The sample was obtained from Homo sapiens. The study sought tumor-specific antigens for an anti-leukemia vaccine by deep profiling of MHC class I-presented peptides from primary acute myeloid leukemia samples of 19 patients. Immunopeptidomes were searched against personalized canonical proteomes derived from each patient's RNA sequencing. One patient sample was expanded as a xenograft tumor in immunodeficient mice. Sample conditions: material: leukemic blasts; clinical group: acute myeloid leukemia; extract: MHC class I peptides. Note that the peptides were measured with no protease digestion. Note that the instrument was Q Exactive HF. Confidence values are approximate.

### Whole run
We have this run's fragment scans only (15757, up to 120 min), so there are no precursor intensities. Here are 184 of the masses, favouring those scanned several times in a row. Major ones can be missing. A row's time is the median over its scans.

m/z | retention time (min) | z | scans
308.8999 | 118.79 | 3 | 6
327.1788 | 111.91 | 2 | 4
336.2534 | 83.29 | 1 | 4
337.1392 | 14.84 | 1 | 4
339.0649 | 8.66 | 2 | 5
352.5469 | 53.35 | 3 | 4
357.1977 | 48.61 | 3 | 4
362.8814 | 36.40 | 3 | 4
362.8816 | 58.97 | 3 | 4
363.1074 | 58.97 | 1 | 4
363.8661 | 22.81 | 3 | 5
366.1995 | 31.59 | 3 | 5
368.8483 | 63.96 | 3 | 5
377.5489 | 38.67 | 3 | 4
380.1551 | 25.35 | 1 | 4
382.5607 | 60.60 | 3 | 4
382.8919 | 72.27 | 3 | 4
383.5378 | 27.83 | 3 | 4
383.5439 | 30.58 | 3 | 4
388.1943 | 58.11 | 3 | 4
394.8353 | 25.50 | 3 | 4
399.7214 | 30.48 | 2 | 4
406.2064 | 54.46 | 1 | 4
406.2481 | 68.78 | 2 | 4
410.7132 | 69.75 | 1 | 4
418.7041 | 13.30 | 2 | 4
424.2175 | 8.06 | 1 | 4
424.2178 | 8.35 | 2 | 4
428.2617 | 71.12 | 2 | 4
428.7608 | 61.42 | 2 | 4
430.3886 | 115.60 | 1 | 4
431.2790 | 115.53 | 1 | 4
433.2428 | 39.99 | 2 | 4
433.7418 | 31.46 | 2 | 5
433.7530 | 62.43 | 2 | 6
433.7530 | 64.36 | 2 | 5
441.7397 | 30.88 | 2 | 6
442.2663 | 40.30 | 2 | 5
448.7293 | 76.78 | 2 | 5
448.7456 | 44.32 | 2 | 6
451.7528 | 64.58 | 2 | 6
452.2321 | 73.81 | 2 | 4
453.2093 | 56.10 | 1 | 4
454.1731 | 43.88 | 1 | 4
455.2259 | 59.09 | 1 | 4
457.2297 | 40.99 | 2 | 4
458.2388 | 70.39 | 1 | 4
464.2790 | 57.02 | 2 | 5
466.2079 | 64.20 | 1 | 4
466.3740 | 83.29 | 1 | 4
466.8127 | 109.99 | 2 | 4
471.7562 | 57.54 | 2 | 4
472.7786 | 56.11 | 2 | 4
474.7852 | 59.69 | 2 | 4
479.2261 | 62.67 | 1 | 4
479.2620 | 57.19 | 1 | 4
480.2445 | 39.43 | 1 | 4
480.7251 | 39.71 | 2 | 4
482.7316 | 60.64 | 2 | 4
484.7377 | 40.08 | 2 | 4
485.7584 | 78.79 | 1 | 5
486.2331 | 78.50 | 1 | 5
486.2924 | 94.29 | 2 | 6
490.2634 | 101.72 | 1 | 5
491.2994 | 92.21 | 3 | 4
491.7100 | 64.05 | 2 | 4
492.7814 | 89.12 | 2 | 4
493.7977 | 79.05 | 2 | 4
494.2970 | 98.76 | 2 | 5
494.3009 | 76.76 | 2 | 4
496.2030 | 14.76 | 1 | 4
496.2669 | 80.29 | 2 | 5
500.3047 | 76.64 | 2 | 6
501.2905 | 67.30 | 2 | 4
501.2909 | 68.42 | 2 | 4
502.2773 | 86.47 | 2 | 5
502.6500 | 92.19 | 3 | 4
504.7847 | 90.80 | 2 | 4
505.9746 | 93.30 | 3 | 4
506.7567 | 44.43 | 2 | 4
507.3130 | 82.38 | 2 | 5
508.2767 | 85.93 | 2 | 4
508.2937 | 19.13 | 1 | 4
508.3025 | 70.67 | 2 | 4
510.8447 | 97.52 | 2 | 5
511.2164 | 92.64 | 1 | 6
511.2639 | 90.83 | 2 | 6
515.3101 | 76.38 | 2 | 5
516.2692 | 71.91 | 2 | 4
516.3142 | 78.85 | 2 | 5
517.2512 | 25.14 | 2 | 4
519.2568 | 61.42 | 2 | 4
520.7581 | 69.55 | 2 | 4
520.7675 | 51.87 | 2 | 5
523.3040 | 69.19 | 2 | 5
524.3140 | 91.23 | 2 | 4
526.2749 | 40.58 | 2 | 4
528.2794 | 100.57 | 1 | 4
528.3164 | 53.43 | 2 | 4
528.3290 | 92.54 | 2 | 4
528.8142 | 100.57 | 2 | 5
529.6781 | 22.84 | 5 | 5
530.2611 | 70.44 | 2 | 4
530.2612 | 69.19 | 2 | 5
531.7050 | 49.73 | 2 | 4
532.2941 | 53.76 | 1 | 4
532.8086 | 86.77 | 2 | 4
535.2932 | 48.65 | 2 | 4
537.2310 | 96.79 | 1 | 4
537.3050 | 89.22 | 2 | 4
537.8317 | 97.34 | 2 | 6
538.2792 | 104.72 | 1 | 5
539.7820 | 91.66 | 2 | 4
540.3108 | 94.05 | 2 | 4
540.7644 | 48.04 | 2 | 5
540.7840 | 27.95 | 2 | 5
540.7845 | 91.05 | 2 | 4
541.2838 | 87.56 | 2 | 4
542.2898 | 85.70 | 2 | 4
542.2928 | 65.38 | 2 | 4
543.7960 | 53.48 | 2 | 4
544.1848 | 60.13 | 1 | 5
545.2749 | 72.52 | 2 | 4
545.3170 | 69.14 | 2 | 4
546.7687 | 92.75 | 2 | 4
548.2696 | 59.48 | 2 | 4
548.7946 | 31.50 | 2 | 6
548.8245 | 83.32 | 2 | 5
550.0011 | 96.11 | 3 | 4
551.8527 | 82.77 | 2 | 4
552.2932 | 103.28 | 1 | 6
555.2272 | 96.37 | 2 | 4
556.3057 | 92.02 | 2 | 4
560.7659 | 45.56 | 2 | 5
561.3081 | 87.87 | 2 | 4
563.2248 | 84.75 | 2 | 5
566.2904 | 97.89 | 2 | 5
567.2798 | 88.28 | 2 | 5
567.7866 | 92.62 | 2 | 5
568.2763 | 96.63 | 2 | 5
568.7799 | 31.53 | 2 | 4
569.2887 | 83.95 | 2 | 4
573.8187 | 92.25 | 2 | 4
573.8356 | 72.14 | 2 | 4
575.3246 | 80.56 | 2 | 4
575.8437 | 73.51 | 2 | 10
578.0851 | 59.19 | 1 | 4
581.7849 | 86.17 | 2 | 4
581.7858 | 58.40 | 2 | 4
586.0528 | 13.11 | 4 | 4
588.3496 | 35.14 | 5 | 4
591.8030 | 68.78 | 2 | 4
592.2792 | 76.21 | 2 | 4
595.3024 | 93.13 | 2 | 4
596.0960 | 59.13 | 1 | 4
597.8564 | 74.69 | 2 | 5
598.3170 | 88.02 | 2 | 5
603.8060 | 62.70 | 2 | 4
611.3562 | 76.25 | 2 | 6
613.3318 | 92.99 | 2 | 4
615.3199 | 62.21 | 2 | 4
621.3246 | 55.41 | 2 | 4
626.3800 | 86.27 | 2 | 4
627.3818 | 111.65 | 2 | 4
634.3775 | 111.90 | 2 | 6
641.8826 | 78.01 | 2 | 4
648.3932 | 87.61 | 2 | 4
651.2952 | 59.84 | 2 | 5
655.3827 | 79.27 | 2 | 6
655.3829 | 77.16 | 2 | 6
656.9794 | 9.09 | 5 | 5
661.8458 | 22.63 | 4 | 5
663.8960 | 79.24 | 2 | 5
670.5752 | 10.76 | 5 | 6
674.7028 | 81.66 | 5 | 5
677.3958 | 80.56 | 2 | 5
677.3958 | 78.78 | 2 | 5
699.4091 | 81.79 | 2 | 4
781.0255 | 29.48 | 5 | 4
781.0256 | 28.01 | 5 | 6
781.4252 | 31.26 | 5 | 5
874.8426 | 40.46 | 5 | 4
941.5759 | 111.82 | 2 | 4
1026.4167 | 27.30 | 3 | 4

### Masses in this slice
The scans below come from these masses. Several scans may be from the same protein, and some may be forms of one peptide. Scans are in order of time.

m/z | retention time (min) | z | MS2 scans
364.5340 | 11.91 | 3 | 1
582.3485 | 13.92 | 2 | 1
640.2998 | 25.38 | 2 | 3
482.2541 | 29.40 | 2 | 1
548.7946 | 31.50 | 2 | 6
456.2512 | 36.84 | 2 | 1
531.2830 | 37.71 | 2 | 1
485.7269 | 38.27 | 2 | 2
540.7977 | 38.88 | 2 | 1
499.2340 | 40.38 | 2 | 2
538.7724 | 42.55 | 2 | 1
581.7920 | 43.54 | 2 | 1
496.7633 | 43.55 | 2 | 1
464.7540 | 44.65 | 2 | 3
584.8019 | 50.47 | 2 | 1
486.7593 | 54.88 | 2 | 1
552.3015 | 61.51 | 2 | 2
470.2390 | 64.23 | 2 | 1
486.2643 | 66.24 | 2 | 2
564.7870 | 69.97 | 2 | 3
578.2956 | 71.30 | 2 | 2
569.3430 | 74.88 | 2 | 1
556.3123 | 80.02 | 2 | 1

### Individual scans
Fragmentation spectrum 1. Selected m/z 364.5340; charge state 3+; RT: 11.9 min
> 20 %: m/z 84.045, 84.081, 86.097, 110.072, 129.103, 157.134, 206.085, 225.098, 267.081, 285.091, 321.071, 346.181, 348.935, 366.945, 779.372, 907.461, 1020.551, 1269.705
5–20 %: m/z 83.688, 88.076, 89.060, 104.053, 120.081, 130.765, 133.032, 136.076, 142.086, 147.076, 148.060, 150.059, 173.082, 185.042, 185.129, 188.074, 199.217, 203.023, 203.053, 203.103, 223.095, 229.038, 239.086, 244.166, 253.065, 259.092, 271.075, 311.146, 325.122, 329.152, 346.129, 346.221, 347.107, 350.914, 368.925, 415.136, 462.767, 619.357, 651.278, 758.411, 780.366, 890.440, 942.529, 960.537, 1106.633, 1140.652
Sequence: ALKKDRETM
Chance of being right: 99%
Labelled peaks: 84.081 [imm(K-NH3)], 86.097 [imm(L/I)], 157.134 [a2], 907.461 [y7], 779.372 [y6], 84.045 [imm(E-H2O)], 1020.551 [y8], 150.059 [y1], 104.053 [imm(M)], 651.278 [y5], 185.129 [b2], 890.440 [y7-NH3], 942.529 [b8], 462.767 [b8-H2O²⁺]

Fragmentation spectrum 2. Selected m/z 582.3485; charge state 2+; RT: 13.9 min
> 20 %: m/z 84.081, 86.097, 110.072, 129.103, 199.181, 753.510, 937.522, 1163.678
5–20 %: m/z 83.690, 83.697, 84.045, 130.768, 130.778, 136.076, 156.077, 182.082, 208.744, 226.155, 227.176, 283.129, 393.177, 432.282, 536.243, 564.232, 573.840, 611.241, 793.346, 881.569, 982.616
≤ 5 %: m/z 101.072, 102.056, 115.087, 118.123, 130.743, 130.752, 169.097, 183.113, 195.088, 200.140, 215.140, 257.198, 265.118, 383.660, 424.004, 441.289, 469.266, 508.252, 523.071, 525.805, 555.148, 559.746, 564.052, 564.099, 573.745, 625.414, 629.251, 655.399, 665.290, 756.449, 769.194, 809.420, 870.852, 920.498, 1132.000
Sequence: LIKRNKQTY
Chance of being right: 99%
Labelled peaks: 84.081 [imm(K-NH3)], 199.181 [a2], 86.097 [imm(L/I)], 937.522 [y7], 753.510 [b6], 283.129 [y2], 881.569 [b7], 982.616 [b8], 182.082 [y1], 84.045 [imm(Q-NH3)], 136.076 [imm(Y)], 573.840 [p-NH3²⁺], 393.177 [y3-H2O], 432.282 [b7-H2O²⁺], 227.176 [b2], 441.289 [b7²⁺], 920.498 [y7-NH3], 101.072 [imm(Q)], 809.420 [y6], 625.414 [b5], 469.266 [y7²⁺], 525.805 [y8²⁺], 265.118 [y2-H2O]

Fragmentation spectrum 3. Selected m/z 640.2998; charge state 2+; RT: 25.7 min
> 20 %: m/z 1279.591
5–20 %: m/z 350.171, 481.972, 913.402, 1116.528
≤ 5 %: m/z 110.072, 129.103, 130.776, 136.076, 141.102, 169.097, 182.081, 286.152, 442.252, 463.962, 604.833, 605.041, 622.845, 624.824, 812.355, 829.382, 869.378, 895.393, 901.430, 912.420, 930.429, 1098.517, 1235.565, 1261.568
Sequence: REREEETPAY
Chance of being right: 99%
Labelled peaks: 1279.591 [p], 350.171 [y3], 913.402 [b7-NH3], 1098.517 [b9], 829.382 [b6], 930.429 [b7], 286.152 [b2], 182.081 [y1], 442.252 [b3], 812.355 [b6-NH3], 912.420 [b7-H2O], 136.076 [imm(Y)]

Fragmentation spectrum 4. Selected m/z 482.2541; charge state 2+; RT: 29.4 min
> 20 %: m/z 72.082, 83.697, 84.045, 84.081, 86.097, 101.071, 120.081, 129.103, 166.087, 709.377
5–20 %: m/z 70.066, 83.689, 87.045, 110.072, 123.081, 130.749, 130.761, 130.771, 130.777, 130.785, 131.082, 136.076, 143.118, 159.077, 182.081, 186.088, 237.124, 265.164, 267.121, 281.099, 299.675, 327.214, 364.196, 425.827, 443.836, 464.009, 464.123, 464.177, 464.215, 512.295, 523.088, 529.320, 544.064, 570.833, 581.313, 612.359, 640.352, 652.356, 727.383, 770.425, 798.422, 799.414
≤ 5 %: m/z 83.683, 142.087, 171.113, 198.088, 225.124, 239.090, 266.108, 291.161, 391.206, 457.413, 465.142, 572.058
Sequence: AVRGQQSAF
Chance of being right: 99%
Labelled peaks: 166.087 [y1], 120.081 [imm(F)], 72.082 [imm(V)], 709.377 [b7-H2O], 84.045 [imm(Q-NH3)], 101.071 [imm(Q)], 237.124 [y2], 512.295 [b5], 798.422 [b8], 159.077 [int(SA)], 640.352 [b6], 770.425 [a8], 727.383 [b7], 143.118 [a2], 364.196 [b7²⁺], 612.359 [a6], 131.082 [int(SA-CO)], 327.214 [b3], 186.088 [int(GQ)], 171.113 [b2]

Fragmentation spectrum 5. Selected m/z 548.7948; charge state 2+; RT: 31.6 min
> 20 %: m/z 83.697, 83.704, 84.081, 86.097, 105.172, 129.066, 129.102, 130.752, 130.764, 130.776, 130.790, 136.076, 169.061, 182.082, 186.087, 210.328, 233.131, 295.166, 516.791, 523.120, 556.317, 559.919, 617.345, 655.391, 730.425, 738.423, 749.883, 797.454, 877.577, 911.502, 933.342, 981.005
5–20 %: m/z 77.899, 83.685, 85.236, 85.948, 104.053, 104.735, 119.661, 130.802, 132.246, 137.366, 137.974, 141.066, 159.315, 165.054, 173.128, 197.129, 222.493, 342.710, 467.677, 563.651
Sequence: GQNKKVM(ox)IY
Chance of being right: 99%
Labelled peaks: 186.087 [b2], 86.097 [imm(L/I)], 136.076 [imm(Y)], 169.061 [b2-NH3], 84.081 [imm(K-NH3)], 182.082 [y1], 797.454 [y6], 738.423 [b7-CH4SO], 655.391 [b6], 295.166 [y2], 911.502 [y7], 556.317 [b5], 104.053 [imm(M)]

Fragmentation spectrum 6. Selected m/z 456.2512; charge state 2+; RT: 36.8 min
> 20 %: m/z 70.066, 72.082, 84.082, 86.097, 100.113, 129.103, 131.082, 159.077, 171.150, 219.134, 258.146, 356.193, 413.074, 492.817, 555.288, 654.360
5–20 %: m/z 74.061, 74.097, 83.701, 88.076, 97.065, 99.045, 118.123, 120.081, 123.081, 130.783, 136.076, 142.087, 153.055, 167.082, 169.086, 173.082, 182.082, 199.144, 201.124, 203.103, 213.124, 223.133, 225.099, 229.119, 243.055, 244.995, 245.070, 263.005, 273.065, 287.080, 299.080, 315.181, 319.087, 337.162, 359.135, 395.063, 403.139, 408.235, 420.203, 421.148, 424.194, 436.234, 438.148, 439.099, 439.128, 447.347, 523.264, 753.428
Sequence: SAVVAQHSL
Chance of being right: 99%
Labelled peaks: 72.082 [imm(V)], 86.097 [imm(L/I)], 258.146 [b3], 131.082 [a2], 159.077 [b2], 555.288 [y5], 356.193 [y3], 654.360 [y6], 219.134 [y2], 201.124 [y2-H2O], 337.162 [int(AQH)], 436.234 [int(VAQH)], 424.194 [int(AQHS)], 753.428 [y7]

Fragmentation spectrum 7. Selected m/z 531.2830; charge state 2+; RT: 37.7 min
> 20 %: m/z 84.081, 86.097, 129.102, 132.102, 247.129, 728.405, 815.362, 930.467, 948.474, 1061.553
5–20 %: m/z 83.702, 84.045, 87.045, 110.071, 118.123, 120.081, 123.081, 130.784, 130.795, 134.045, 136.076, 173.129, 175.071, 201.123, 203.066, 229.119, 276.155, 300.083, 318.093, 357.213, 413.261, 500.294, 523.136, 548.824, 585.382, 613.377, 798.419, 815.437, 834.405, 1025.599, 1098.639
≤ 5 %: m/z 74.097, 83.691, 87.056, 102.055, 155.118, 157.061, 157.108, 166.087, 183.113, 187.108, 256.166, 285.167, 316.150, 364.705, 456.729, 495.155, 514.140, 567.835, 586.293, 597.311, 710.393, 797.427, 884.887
Sequence: RQKSLDSDL
Chance of being right: 99%
Labelled peaks: 1061.553 [p], 86.097 [imm(L/I)], 930.467 [b8], 728.405 [b6], 84.081 [imm(K-NH3)], 132.102 [y1], 247.129 [y2], 613.377 [b5], 413.261 [b3], 229.119 [y2-H2O], 815.437 [b7], 500.294 [b4], 585.382 [a5], 300.083 [int(DSD-H2O)], 84.045 [imm(Q-NH3)], 318.093 [int(DSD)], 285.167 [b2], 316.150 [y3-H2O], 364.705 [b6²⁺], 710.393 [b6-H2O], 456.729 [b8-H2O²⁺], 797.427 [b7-H2O]

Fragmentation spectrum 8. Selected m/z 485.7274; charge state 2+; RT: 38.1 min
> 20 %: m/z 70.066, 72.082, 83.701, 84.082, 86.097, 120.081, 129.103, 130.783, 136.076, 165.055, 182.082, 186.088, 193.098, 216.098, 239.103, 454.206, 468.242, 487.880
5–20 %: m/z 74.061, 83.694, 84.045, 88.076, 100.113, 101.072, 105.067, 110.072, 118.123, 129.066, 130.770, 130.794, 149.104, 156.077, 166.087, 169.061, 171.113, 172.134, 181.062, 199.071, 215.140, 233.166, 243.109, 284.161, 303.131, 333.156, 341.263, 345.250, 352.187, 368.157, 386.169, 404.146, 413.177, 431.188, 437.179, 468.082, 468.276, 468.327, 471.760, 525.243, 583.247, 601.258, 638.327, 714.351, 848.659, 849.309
Sequence: SQSQSTLGY
Chance of being right: 99%
Labelled peaks: 182.082 [y1], 239.103 [y2], 86.097 [imm(L/I)], 136.076 [imm(Y)], 216.098 [b2], 101.072 [imm(Q)], 84.045 [imm(Q-NH3)], 352.187 [y3], 74.061 [imm(T)], 601.258 [b6-H2O], 199.071 [b2-NH3], 303.131 [b3], 413.177 [b4-H2O], 431.188 [b4], 714.351 [b7-H2O]

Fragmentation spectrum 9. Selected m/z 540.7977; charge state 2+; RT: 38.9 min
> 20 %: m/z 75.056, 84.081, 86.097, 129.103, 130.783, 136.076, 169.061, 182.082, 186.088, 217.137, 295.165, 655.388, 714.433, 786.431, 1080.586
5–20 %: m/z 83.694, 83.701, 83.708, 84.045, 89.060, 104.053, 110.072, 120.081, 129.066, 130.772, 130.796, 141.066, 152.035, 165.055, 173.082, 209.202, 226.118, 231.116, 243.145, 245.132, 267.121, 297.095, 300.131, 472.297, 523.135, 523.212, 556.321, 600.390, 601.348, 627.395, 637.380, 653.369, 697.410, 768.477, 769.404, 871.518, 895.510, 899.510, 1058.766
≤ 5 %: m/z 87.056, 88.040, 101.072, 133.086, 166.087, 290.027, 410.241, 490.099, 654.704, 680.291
Compared with scan 5, the neutral mass is about 15.99 Da lighter. The peaks in common include that scan's b2, b5, b6, y1 and y2. Moved by the same mass: that scan's y7 to 895.510.
Sequence: GQNKKVMIY
Chance of being right: 99%
Labelled peaks: 86.097 [imm(L/I)], 186.088 [b2], 786.431 [b7], 182.082 [y1], 84.081 [imm(K-NH3)], 169.061 [b2-NH3], 295.165 [y2], 1080.586 [p], 136.076 [imm(Y)], 217.137 [int(MI-CO)], 655.388 [b6], 871.518 [a8], 104.053 [imm(M)], 895.510 [y7], 245.132 [int(MI)], 769.404 [b7-NH3], 556.321 [b5], 899.510 [b8], 243.145 [int(NK)], 84.045 [imm(Q-NH3)], 637.380 [b6-H2O], 653.369 [y5], 231.116 [int(VM)], 300.131 [b3], 472.297 [int(KVMI)], 627.395 [a6], 101.072 [imm(Q)], 87.056 [imm(N)]

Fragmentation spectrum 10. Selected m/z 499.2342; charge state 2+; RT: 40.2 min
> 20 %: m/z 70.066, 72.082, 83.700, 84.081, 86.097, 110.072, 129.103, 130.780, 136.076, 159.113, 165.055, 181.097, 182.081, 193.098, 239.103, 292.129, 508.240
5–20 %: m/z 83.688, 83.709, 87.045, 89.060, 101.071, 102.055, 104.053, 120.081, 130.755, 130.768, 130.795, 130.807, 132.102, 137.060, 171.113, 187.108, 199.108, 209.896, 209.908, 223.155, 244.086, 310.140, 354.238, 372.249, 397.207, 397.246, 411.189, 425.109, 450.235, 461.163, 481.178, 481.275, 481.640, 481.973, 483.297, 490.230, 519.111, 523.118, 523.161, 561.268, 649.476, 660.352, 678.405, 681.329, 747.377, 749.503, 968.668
Sequence: YQPTPTAGY
Chance of being right: 99%
Labelled peaks: 182.081 [y1], 136.076 [imm(Y)], 239.103 [y2], 70.066 [imm(P)], 292.129 [b2], 508.240 [y5], 101.071 [imm(Q)], 411.189 [y4], 490.230 [b4], 310.140 [y3], 397.207 [int(PTPT)]

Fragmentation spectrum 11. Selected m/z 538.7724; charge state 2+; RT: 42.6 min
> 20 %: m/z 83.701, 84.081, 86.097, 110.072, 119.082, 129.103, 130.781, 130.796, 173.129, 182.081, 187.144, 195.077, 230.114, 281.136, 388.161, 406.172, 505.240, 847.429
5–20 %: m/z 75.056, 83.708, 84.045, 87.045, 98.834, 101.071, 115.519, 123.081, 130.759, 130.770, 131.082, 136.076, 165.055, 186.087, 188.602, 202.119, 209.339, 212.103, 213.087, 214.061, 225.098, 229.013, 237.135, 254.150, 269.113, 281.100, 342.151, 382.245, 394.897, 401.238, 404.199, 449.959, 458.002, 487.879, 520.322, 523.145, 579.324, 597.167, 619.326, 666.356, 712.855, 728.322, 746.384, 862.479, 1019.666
Sequence: TQTGALVHSY
Chance of being right: 99%
Labelled peaks: 230.114 [b2], 406.172 [y3], 847.429 [y8], 110.072 [imm(H)], 86.097 [imm(L/I)], 182.081 [y1], 388.161 [y3-H2O], 505.240 [y4], 136.076 [imm(Y)], 746.384 [y7], 269.113 [y2], 84.045 [imm(Q-NH3)], 101.071 [imm(Q)], 213.087 [b2-NH3], 212.103 [b2-H2O], 202.119 [a2]

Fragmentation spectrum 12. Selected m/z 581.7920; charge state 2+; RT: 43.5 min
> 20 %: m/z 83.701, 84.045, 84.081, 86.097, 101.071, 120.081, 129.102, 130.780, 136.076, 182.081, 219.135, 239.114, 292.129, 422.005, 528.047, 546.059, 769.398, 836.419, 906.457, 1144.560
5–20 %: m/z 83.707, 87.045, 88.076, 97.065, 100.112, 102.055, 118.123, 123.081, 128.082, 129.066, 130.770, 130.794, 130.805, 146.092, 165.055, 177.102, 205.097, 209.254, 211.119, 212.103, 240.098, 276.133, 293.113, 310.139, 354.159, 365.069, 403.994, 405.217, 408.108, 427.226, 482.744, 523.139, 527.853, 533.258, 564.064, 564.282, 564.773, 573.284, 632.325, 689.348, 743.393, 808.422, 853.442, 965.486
Sequence: QQHRVGFQY
Chance of being right: 99%
Labelled peaks: 906.457 [y7], 836.419 [b7-NH3], 84.045 [imm(Q-NH3)], 120.081 [imm(F)], 101.071 [a1], 136.076 [imm(Y)], 769.398 [y6], 182.081 [y1], 239.114 [b2-H2O], 292.129 [y2-H2O], 533.258 [b4-NH3], 689.348 [b6-NH3], 293.113 [y2-NH3], 482.744 [b8-NH3²⁺], 853.442 [b7], 240.098 [b2-NH3], 310.139 [y2], 427.226 [b7²⁺], 632.325 [b5-NH3]

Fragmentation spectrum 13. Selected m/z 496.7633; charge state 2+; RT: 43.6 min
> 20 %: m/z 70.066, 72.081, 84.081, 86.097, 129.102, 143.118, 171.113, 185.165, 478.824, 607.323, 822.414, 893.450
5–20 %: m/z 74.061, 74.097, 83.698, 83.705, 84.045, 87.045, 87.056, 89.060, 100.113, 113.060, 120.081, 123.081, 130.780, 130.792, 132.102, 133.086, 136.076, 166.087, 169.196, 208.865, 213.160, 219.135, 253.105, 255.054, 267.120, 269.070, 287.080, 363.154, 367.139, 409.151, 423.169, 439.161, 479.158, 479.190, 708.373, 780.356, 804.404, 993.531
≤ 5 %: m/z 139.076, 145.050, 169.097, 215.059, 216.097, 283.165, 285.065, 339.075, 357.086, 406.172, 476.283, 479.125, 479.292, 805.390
Sequence: VANTMRTSL
Chance of being right: 99%
Labelled peaks: 72.081 [imm(V)], 143.118 [a2], 822.414 [y7], 86.097 [imm(L/I)], 171.113 [b2], 607.323 [y5], 893.450 [y8], 708.373 [y6], 804.404 [y7-H2O], 132.102 [y1], 87.056 [imm(N)], 219.135 [y2], 74.061 [imm(T)], 805.390 [y7-NH3], 476.283 [y4], 216.097 [int(NT)]

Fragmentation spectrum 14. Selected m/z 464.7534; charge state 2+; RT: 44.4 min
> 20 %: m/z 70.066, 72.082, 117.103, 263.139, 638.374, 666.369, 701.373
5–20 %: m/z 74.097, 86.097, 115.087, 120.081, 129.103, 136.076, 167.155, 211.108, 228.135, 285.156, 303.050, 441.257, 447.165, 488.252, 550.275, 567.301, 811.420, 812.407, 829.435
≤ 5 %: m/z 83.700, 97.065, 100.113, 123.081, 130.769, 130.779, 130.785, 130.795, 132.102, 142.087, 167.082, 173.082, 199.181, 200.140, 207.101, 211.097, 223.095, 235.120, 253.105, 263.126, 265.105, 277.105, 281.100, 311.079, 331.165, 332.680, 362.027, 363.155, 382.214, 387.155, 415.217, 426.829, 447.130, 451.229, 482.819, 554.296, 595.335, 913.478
Sequence: VQGRPGAPF
Chance of being right: 99%
Labelled peaks: 72.082 [imm(V)], 263.139 [y2], 701.373 [y7], 70.066 [imm(P)], 666.369 [b7], 638.374 [a7], 228.135 [b2], 211.108 [b2-NH3], 829.435 [y8], 441.257 [b4], 120.081 [imm(F)], 812.407 [y8-NH3], 488.252 [y5], 285.156 [b3], 595.335 [b6], 415.217 [y8²⁺], 382.214 [b8²⁺], 200.140 [a2]

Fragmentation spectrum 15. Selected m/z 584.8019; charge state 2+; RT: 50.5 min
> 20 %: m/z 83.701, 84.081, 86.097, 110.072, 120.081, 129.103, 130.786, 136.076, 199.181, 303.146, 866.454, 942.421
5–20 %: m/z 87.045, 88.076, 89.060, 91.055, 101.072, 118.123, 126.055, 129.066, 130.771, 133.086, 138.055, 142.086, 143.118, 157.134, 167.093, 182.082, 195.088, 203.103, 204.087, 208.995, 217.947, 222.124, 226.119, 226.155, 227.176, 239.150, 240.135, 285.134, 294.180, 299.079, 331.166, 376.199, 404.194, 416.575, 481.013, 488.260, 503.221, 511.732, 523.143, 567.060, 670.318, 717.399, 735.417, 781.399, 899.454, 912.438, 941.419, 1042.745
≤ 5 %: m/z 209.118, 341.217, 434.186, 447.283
Sequence: KQLEHVMHF
Chance of being right: 99%
Labelled peaks: 86.097 [imm(L/I)], 84.081 [imm(K-NH3)], 110.072 [imm(H)], 120.081 [imm(F)], 866.454 [b7], 303.146 [y2], 240.135 [b2-NH3], 912.438 [y7], 101.072 [imm(Q)], 670.318 [y5], 239.150 [b2-H2O], 717.399 [b6-H2O], 735.417 [b6], 285.134 [y2-H2O], 434.186 [y3]

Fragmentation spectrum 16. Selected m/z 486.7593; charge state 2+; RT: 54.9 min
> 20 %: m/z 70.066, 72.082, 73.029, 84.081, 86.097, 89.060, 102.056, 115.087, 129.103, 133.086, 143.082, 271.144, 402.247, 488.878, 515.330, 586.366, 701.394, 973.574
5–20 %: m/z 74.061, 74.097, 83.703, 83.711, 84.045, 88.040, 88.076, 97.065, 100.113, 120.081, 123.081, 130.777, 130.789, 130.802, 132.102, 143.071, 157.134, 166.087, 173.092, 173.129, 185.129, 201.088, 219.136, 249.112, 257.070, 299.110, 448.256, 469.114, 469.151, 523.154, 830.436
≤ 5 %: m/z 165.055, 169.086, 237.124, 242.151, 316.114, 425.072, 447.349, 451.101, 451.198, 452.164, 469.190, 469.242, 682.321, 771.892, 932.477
Sequence: AAEDAIRNL
Chance of being right: 99%
Labelled peaks: 86.097 [imm(L/I)], 115.087 [a2], 143.082 [b2], 701.394 [y6], 402.247 [y3], 102.056 [imm(E)], 586.366 [y5], 515.330 [y4], 84.045 [imm(E-H2O)], 132.102 [y1], 830.436 [y7], 88.040 [imm(D)], 316.114 [int(AED)]

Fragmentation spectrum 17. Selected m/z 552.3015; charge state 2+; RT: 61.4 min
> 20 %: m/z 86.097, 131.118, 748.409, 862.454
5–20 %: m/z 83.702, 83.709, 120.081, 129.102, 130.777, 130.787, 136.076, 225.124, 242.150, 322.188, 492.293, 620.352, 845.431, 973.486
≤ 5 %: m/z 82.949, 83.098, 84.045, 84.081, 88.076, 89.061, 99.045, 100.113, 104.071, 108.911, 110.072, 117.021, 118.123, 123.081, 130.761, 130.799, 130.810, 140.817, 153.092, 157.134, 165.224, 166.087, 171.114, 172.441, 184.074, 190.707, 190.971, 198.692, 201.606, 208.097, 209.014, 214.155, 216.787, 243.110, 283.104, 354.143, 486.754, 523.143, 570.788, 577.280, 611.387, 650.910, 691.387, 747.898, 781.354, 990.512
Sequence: IQNGAQGIRF
Chance of being right: 99%
Labelled peaks: 86.097 [imm(L/I)], 862.454 [y8], 748.409 [y7], 242.150 [b2], 225.124 [b2-NH3], 492.293 [y4], 973.486 [y9-NH3], 620.352 [y5], 322.188 [y2], 120.081 [imm(F)], 845.431 [y8-NH3], 990.512 [y9], 691.387 [y6], 243.110 [int(QN)], 84.045 [imm(Q-NH3)], 166.087 [y1], 214.155 [a2], 171.114 [int(GI)]

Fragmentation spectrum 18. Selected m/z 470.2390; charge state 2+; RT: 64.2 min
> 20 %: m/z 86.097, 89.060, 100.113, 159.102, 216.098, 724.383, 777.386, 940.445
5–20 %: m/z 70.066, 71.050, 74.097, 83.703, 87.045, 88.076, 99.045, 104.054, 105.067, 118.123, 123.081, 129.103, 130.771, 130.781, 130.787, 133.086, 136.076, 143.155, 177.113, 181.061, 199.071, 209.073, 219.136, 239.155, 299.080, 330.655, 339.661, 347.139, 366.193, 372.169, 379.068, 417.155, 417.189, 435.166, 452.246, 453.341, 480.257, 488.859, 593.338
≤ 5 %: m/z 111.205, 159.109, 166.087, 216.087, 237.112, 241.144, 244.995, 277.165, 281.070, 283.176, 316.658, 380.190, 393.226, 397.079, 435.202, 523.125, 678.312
Sequence: SQMLSARF
Chance of being right: 99%
Labelled peaks: 216.098 [b2], 724.383 [y6], 86.097 [imm(L/I)], 593.338 [y5], 480.257 [y4], 104.054 [imm(M)], 347.139 [b3], 199.071 [b2-NH3], 166.087 [y1], 393.226 [y3]

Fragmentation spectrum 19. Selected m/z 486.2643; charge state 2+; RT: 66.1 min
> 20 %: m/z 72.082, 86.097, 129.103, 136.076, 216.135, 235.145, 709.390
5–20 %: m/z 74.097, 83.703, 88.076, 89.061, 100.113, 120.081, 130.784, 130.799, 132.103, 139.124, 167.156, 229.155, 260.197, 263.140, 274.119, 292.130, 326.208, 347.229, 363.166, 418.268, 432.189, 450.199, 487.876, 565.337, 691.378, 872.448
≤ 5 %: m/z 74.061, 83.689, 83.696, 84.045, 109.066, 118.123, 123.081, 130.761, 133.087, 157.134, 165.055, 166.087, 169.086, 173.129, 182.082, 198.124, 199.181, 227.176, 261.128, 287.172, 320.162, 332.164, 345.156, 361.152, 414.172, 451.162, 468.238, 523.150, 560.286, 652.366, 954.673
Sequence: VYGSFASKL
Chance of being right: 99%
Labelled peaks: 72.082 [imm(V)], 235.145 [a2], 136.076 [imm(Y)], 709.390 [y7], 86.097 [imm(L/I)], 216.135 [int(SK)], 263.140 [b2], 120.081 [imm(F)], 347.229 [y3], 260.197 [y2], 872.448 [y8], 363.166 [int(GSFA)], 565.337 [y5], 274.119 [int(GSF-H2O)], 418.268 [y4], 691.378 [y7-H2O], 292.130 [int(GSF)], 132.103 [y1], 652.366 [y6], 287.172 [int(ASK)], 320.162 [b3], 198.124 [int(SK-H2O)]

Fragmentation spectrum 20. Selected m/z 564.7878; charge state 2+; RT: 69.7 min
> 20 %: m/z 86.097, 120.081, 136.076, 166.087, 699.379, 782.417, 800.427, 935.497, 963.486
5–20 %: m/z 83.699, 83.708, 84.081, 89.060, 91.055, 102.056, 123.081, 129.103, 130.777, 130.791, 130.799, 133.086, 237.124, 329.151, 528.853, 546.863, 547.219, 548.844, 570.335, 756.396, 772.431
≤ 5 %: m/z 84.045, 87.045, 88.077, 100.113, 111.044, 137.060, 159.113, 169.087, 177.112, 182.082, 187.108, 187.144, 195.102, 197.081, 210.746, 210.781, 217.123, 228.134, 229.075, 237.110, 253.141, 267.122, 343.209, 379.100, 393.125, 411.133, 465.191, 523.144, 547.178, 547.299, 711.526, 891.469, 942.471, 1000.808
Sequence: SVRINETYF
Chance of being right: 99%
Labelled peaks: 136.076 [imm(Y)], 120.081 [imm(F)], 800.427 [b7], 166.087 [y1], 782.417 [b7-H2O], 935.497 [a8], 963.486 [b8], 699.379 [b6], 86.097 [imm(L/I)], 772.431 [a7], 329.151 [y2], 570.335 [b5], 102.056 [imm(E)], 942.471 [y7], 84.045 [imm(E-H2O)], 159.113 [a2], 187.108 [b2], 343.209 [b3], 228.134 [int(IN)]

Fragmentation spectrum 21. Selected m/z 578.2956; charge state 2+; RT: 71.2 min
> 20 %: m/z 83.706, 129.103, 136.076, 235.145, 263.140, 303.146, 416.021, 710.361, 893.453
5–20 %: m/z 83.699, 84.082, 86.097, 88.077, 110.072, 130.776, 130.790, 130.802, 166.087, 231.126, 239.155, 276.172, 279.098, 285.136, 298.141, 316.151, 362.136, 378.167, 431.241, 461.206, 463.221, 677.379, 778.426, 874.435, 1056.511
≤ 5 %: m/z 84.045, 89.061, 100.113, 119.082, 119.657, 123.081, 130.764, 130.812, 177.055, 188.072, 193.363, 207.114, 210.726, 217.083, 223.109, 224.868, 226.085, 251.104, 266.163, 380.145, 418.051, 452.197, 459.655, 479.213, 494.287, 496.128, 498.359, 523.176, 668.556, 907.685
Sequence: VYDTVFKHF
Chance of being right: 99%
Labelled peaks: 136.076 [imm(Y)], 235.145 [a2], 303.146 [y2], 893.453 [y7], 263.140 [b2], 778.426 [y6], 276.172 [int(FK)], 110.072 [imm(H)], 316.151 [int(DTV)], 84.082 [imm(K-NH3)], 1056.511 [y8], 279.098 [int(YD)], 166.087 [y1], 677.379 [y5], 378.167 [b3], 431.241 [y3], 298.141 [int(DTV-H2O)], 362.136 [int(YDT-H2O)], 461.206 [b4-H2O], 463.221 [int(DTVF)], 285.136 [y2-H2O], 380.145 [int(YDT)], 217.083 [int(DT)], 251.104 [int(YD-CO)], 479.213 [b4], 266.163 [int(KH)]

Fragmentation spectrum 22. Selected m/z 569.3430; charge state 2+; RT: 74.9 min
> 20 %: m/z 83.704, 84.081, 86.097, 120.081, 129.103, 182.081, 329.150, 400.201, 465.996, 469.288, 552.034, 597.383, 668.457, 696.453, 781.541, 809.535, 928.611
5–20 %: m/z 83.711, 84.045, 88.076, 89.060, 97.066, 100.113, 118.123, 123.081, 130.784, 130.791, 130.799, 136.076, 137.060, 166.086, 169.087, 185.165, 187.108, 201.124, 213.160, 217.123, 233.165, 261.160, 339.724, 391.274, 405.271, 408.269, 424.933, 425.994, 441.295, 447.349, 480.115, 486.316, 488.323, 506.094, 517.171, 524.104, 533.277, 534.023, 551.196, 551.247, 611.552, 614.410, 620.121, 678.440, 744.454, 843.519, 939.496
Sequence: RQALKVIFY
Chance of being right: 99%
Labelled peaks: 120.081 [imm(F)], 809.535 [b7], 86.097 [imm(L/I)], 329.150 [y2], 696.453 [b6], 597.383 [b5], 469.288 [b4], 781.541 [a7], 84.081 [imm(K-NH3)], 182.081 [y1], 668.457 [a6], 136.076 [imm(Y)], 185.165 [int(VI-CO)], 233.165 [int(IF-CO)], 261.160 [int(IF)], 213.160 [int(VI)], 678.440 [b6-H2O], 441.295 [a4], 84.045 [imm(Q-NH3)], 405.271 [b7²⁺], 339.724 [b6-H2O²⁺], 488.323 [int(KVIF)]

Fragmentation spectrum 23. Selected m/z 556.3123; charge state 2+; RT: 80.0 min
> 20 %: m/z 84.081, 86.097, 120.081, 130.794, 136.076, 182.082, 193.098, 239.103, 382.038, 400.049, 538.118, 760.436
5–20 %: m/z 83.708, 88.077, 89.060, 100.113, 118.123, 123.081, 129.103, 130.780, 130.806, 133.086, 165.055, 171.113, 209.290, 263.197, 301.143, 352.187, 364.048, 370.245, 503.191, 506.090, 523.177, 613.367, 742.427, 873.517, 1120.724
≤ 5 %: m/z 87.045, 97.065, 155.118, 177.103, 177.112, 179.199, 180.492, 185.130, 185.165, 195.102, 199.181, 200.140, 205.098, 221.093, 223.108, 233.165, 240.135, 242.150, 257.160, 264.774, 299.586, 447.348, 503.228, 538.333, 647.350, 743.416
Sequence: KQISVGFIGY
Chance of being right: 99%
Labelled peaks: 86.097 [imm(L/I)], 239.103 [y2], 182.082 [y1], 760.436 [b7], 120.081 [imm(F)], 136.076 [imm(Y)], 84.081 [imm(K-NH3)], 873.517 [b8], 613.367 [b6], 352.187 [y3], 370.245 [b3], 171.113 [int(IG)], 742.427 [b7-H2O], 743.416 [b7-NH3], 205.098 [int(GF)], 538.333 [b5-H2O], 177.103 [int(GF-CO)], 240.135 [b2-NH3], 221.093 [y2-H2O], 242.150 [int(QI)], 257.160 [b2]

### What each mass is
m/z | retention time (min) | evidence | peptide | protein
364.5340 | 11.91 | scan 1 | ALKKDRETM | HNRNPH1 (or a close relative)
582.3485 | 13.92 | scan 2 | LIKRNKQTY | RPL28
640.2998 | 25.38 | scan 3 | REREEETPAY | OS9
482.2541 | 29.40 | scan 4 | AVRGQQSAF | RNF34
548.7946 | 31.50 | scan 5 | GQNKKVM(ox)IY | CHD4 (or a close relative)
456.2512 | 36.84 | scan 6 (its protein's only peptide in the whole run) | SAVVAQHSL | RNF146 (rests on one peptide)
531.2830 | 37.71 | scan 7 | RQKSLDSDL | GIT2
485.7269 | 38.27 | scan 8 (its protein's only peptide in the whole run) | SQSQSTLGY | CDK19 (rests on one peptide)
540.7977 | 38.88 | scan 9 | GQNKKVMIY | CHD4 (or a close relative)
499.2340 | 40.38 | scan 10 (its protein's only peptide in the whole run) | YQPTPTAGY | HGS (rests on one peptide)
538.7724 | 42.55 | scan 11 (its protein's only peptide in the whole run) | TQTGALVHSY | TBL1XR1 (rests on one peptide)
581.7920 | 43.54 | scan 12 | QQHRVGFQY | YLPM1
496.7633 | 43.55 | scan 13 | VANTMRTSL | CCT5
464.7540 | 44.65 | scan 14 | VQGRPGAPF | KDM4B
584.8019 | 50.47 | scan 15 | KQLEHVMHF | TRIM24
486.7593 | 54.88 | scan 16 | AAEDAIRNL | RBM4 (or a close relative)
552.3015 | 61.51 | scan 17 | IQNGAQGIRF | HNRNPH1
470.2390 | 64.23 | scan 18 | SQMLSARF | SEC61A1
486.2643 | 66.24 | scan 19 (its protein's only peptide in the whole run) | VYGSFASKL | AZIN1 (rests on one peptide)
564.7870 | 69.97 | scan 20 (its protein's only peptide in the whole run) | SVRINETYF | TCN1 (rests on one peptide)
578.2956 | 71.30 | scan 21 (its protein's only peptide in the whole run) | VYDTVFKHF | SP140L (rests on one peptide)
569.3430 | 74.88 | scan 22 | RQALKVIFY | PREX1
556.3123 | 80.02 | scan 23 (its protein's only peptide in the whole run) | KQISVGFIGY | GNL2 (rests on one peptide)

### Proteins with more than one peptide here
- Scans 1 and 17: 2 peptides of Heterogeneous nuclear ribonucleoprotein H (HNRNPH1, P31943). These scans cover residues 36-45 and 70-78 of its 449 residues. 1 of the peptides could also come from a close relative.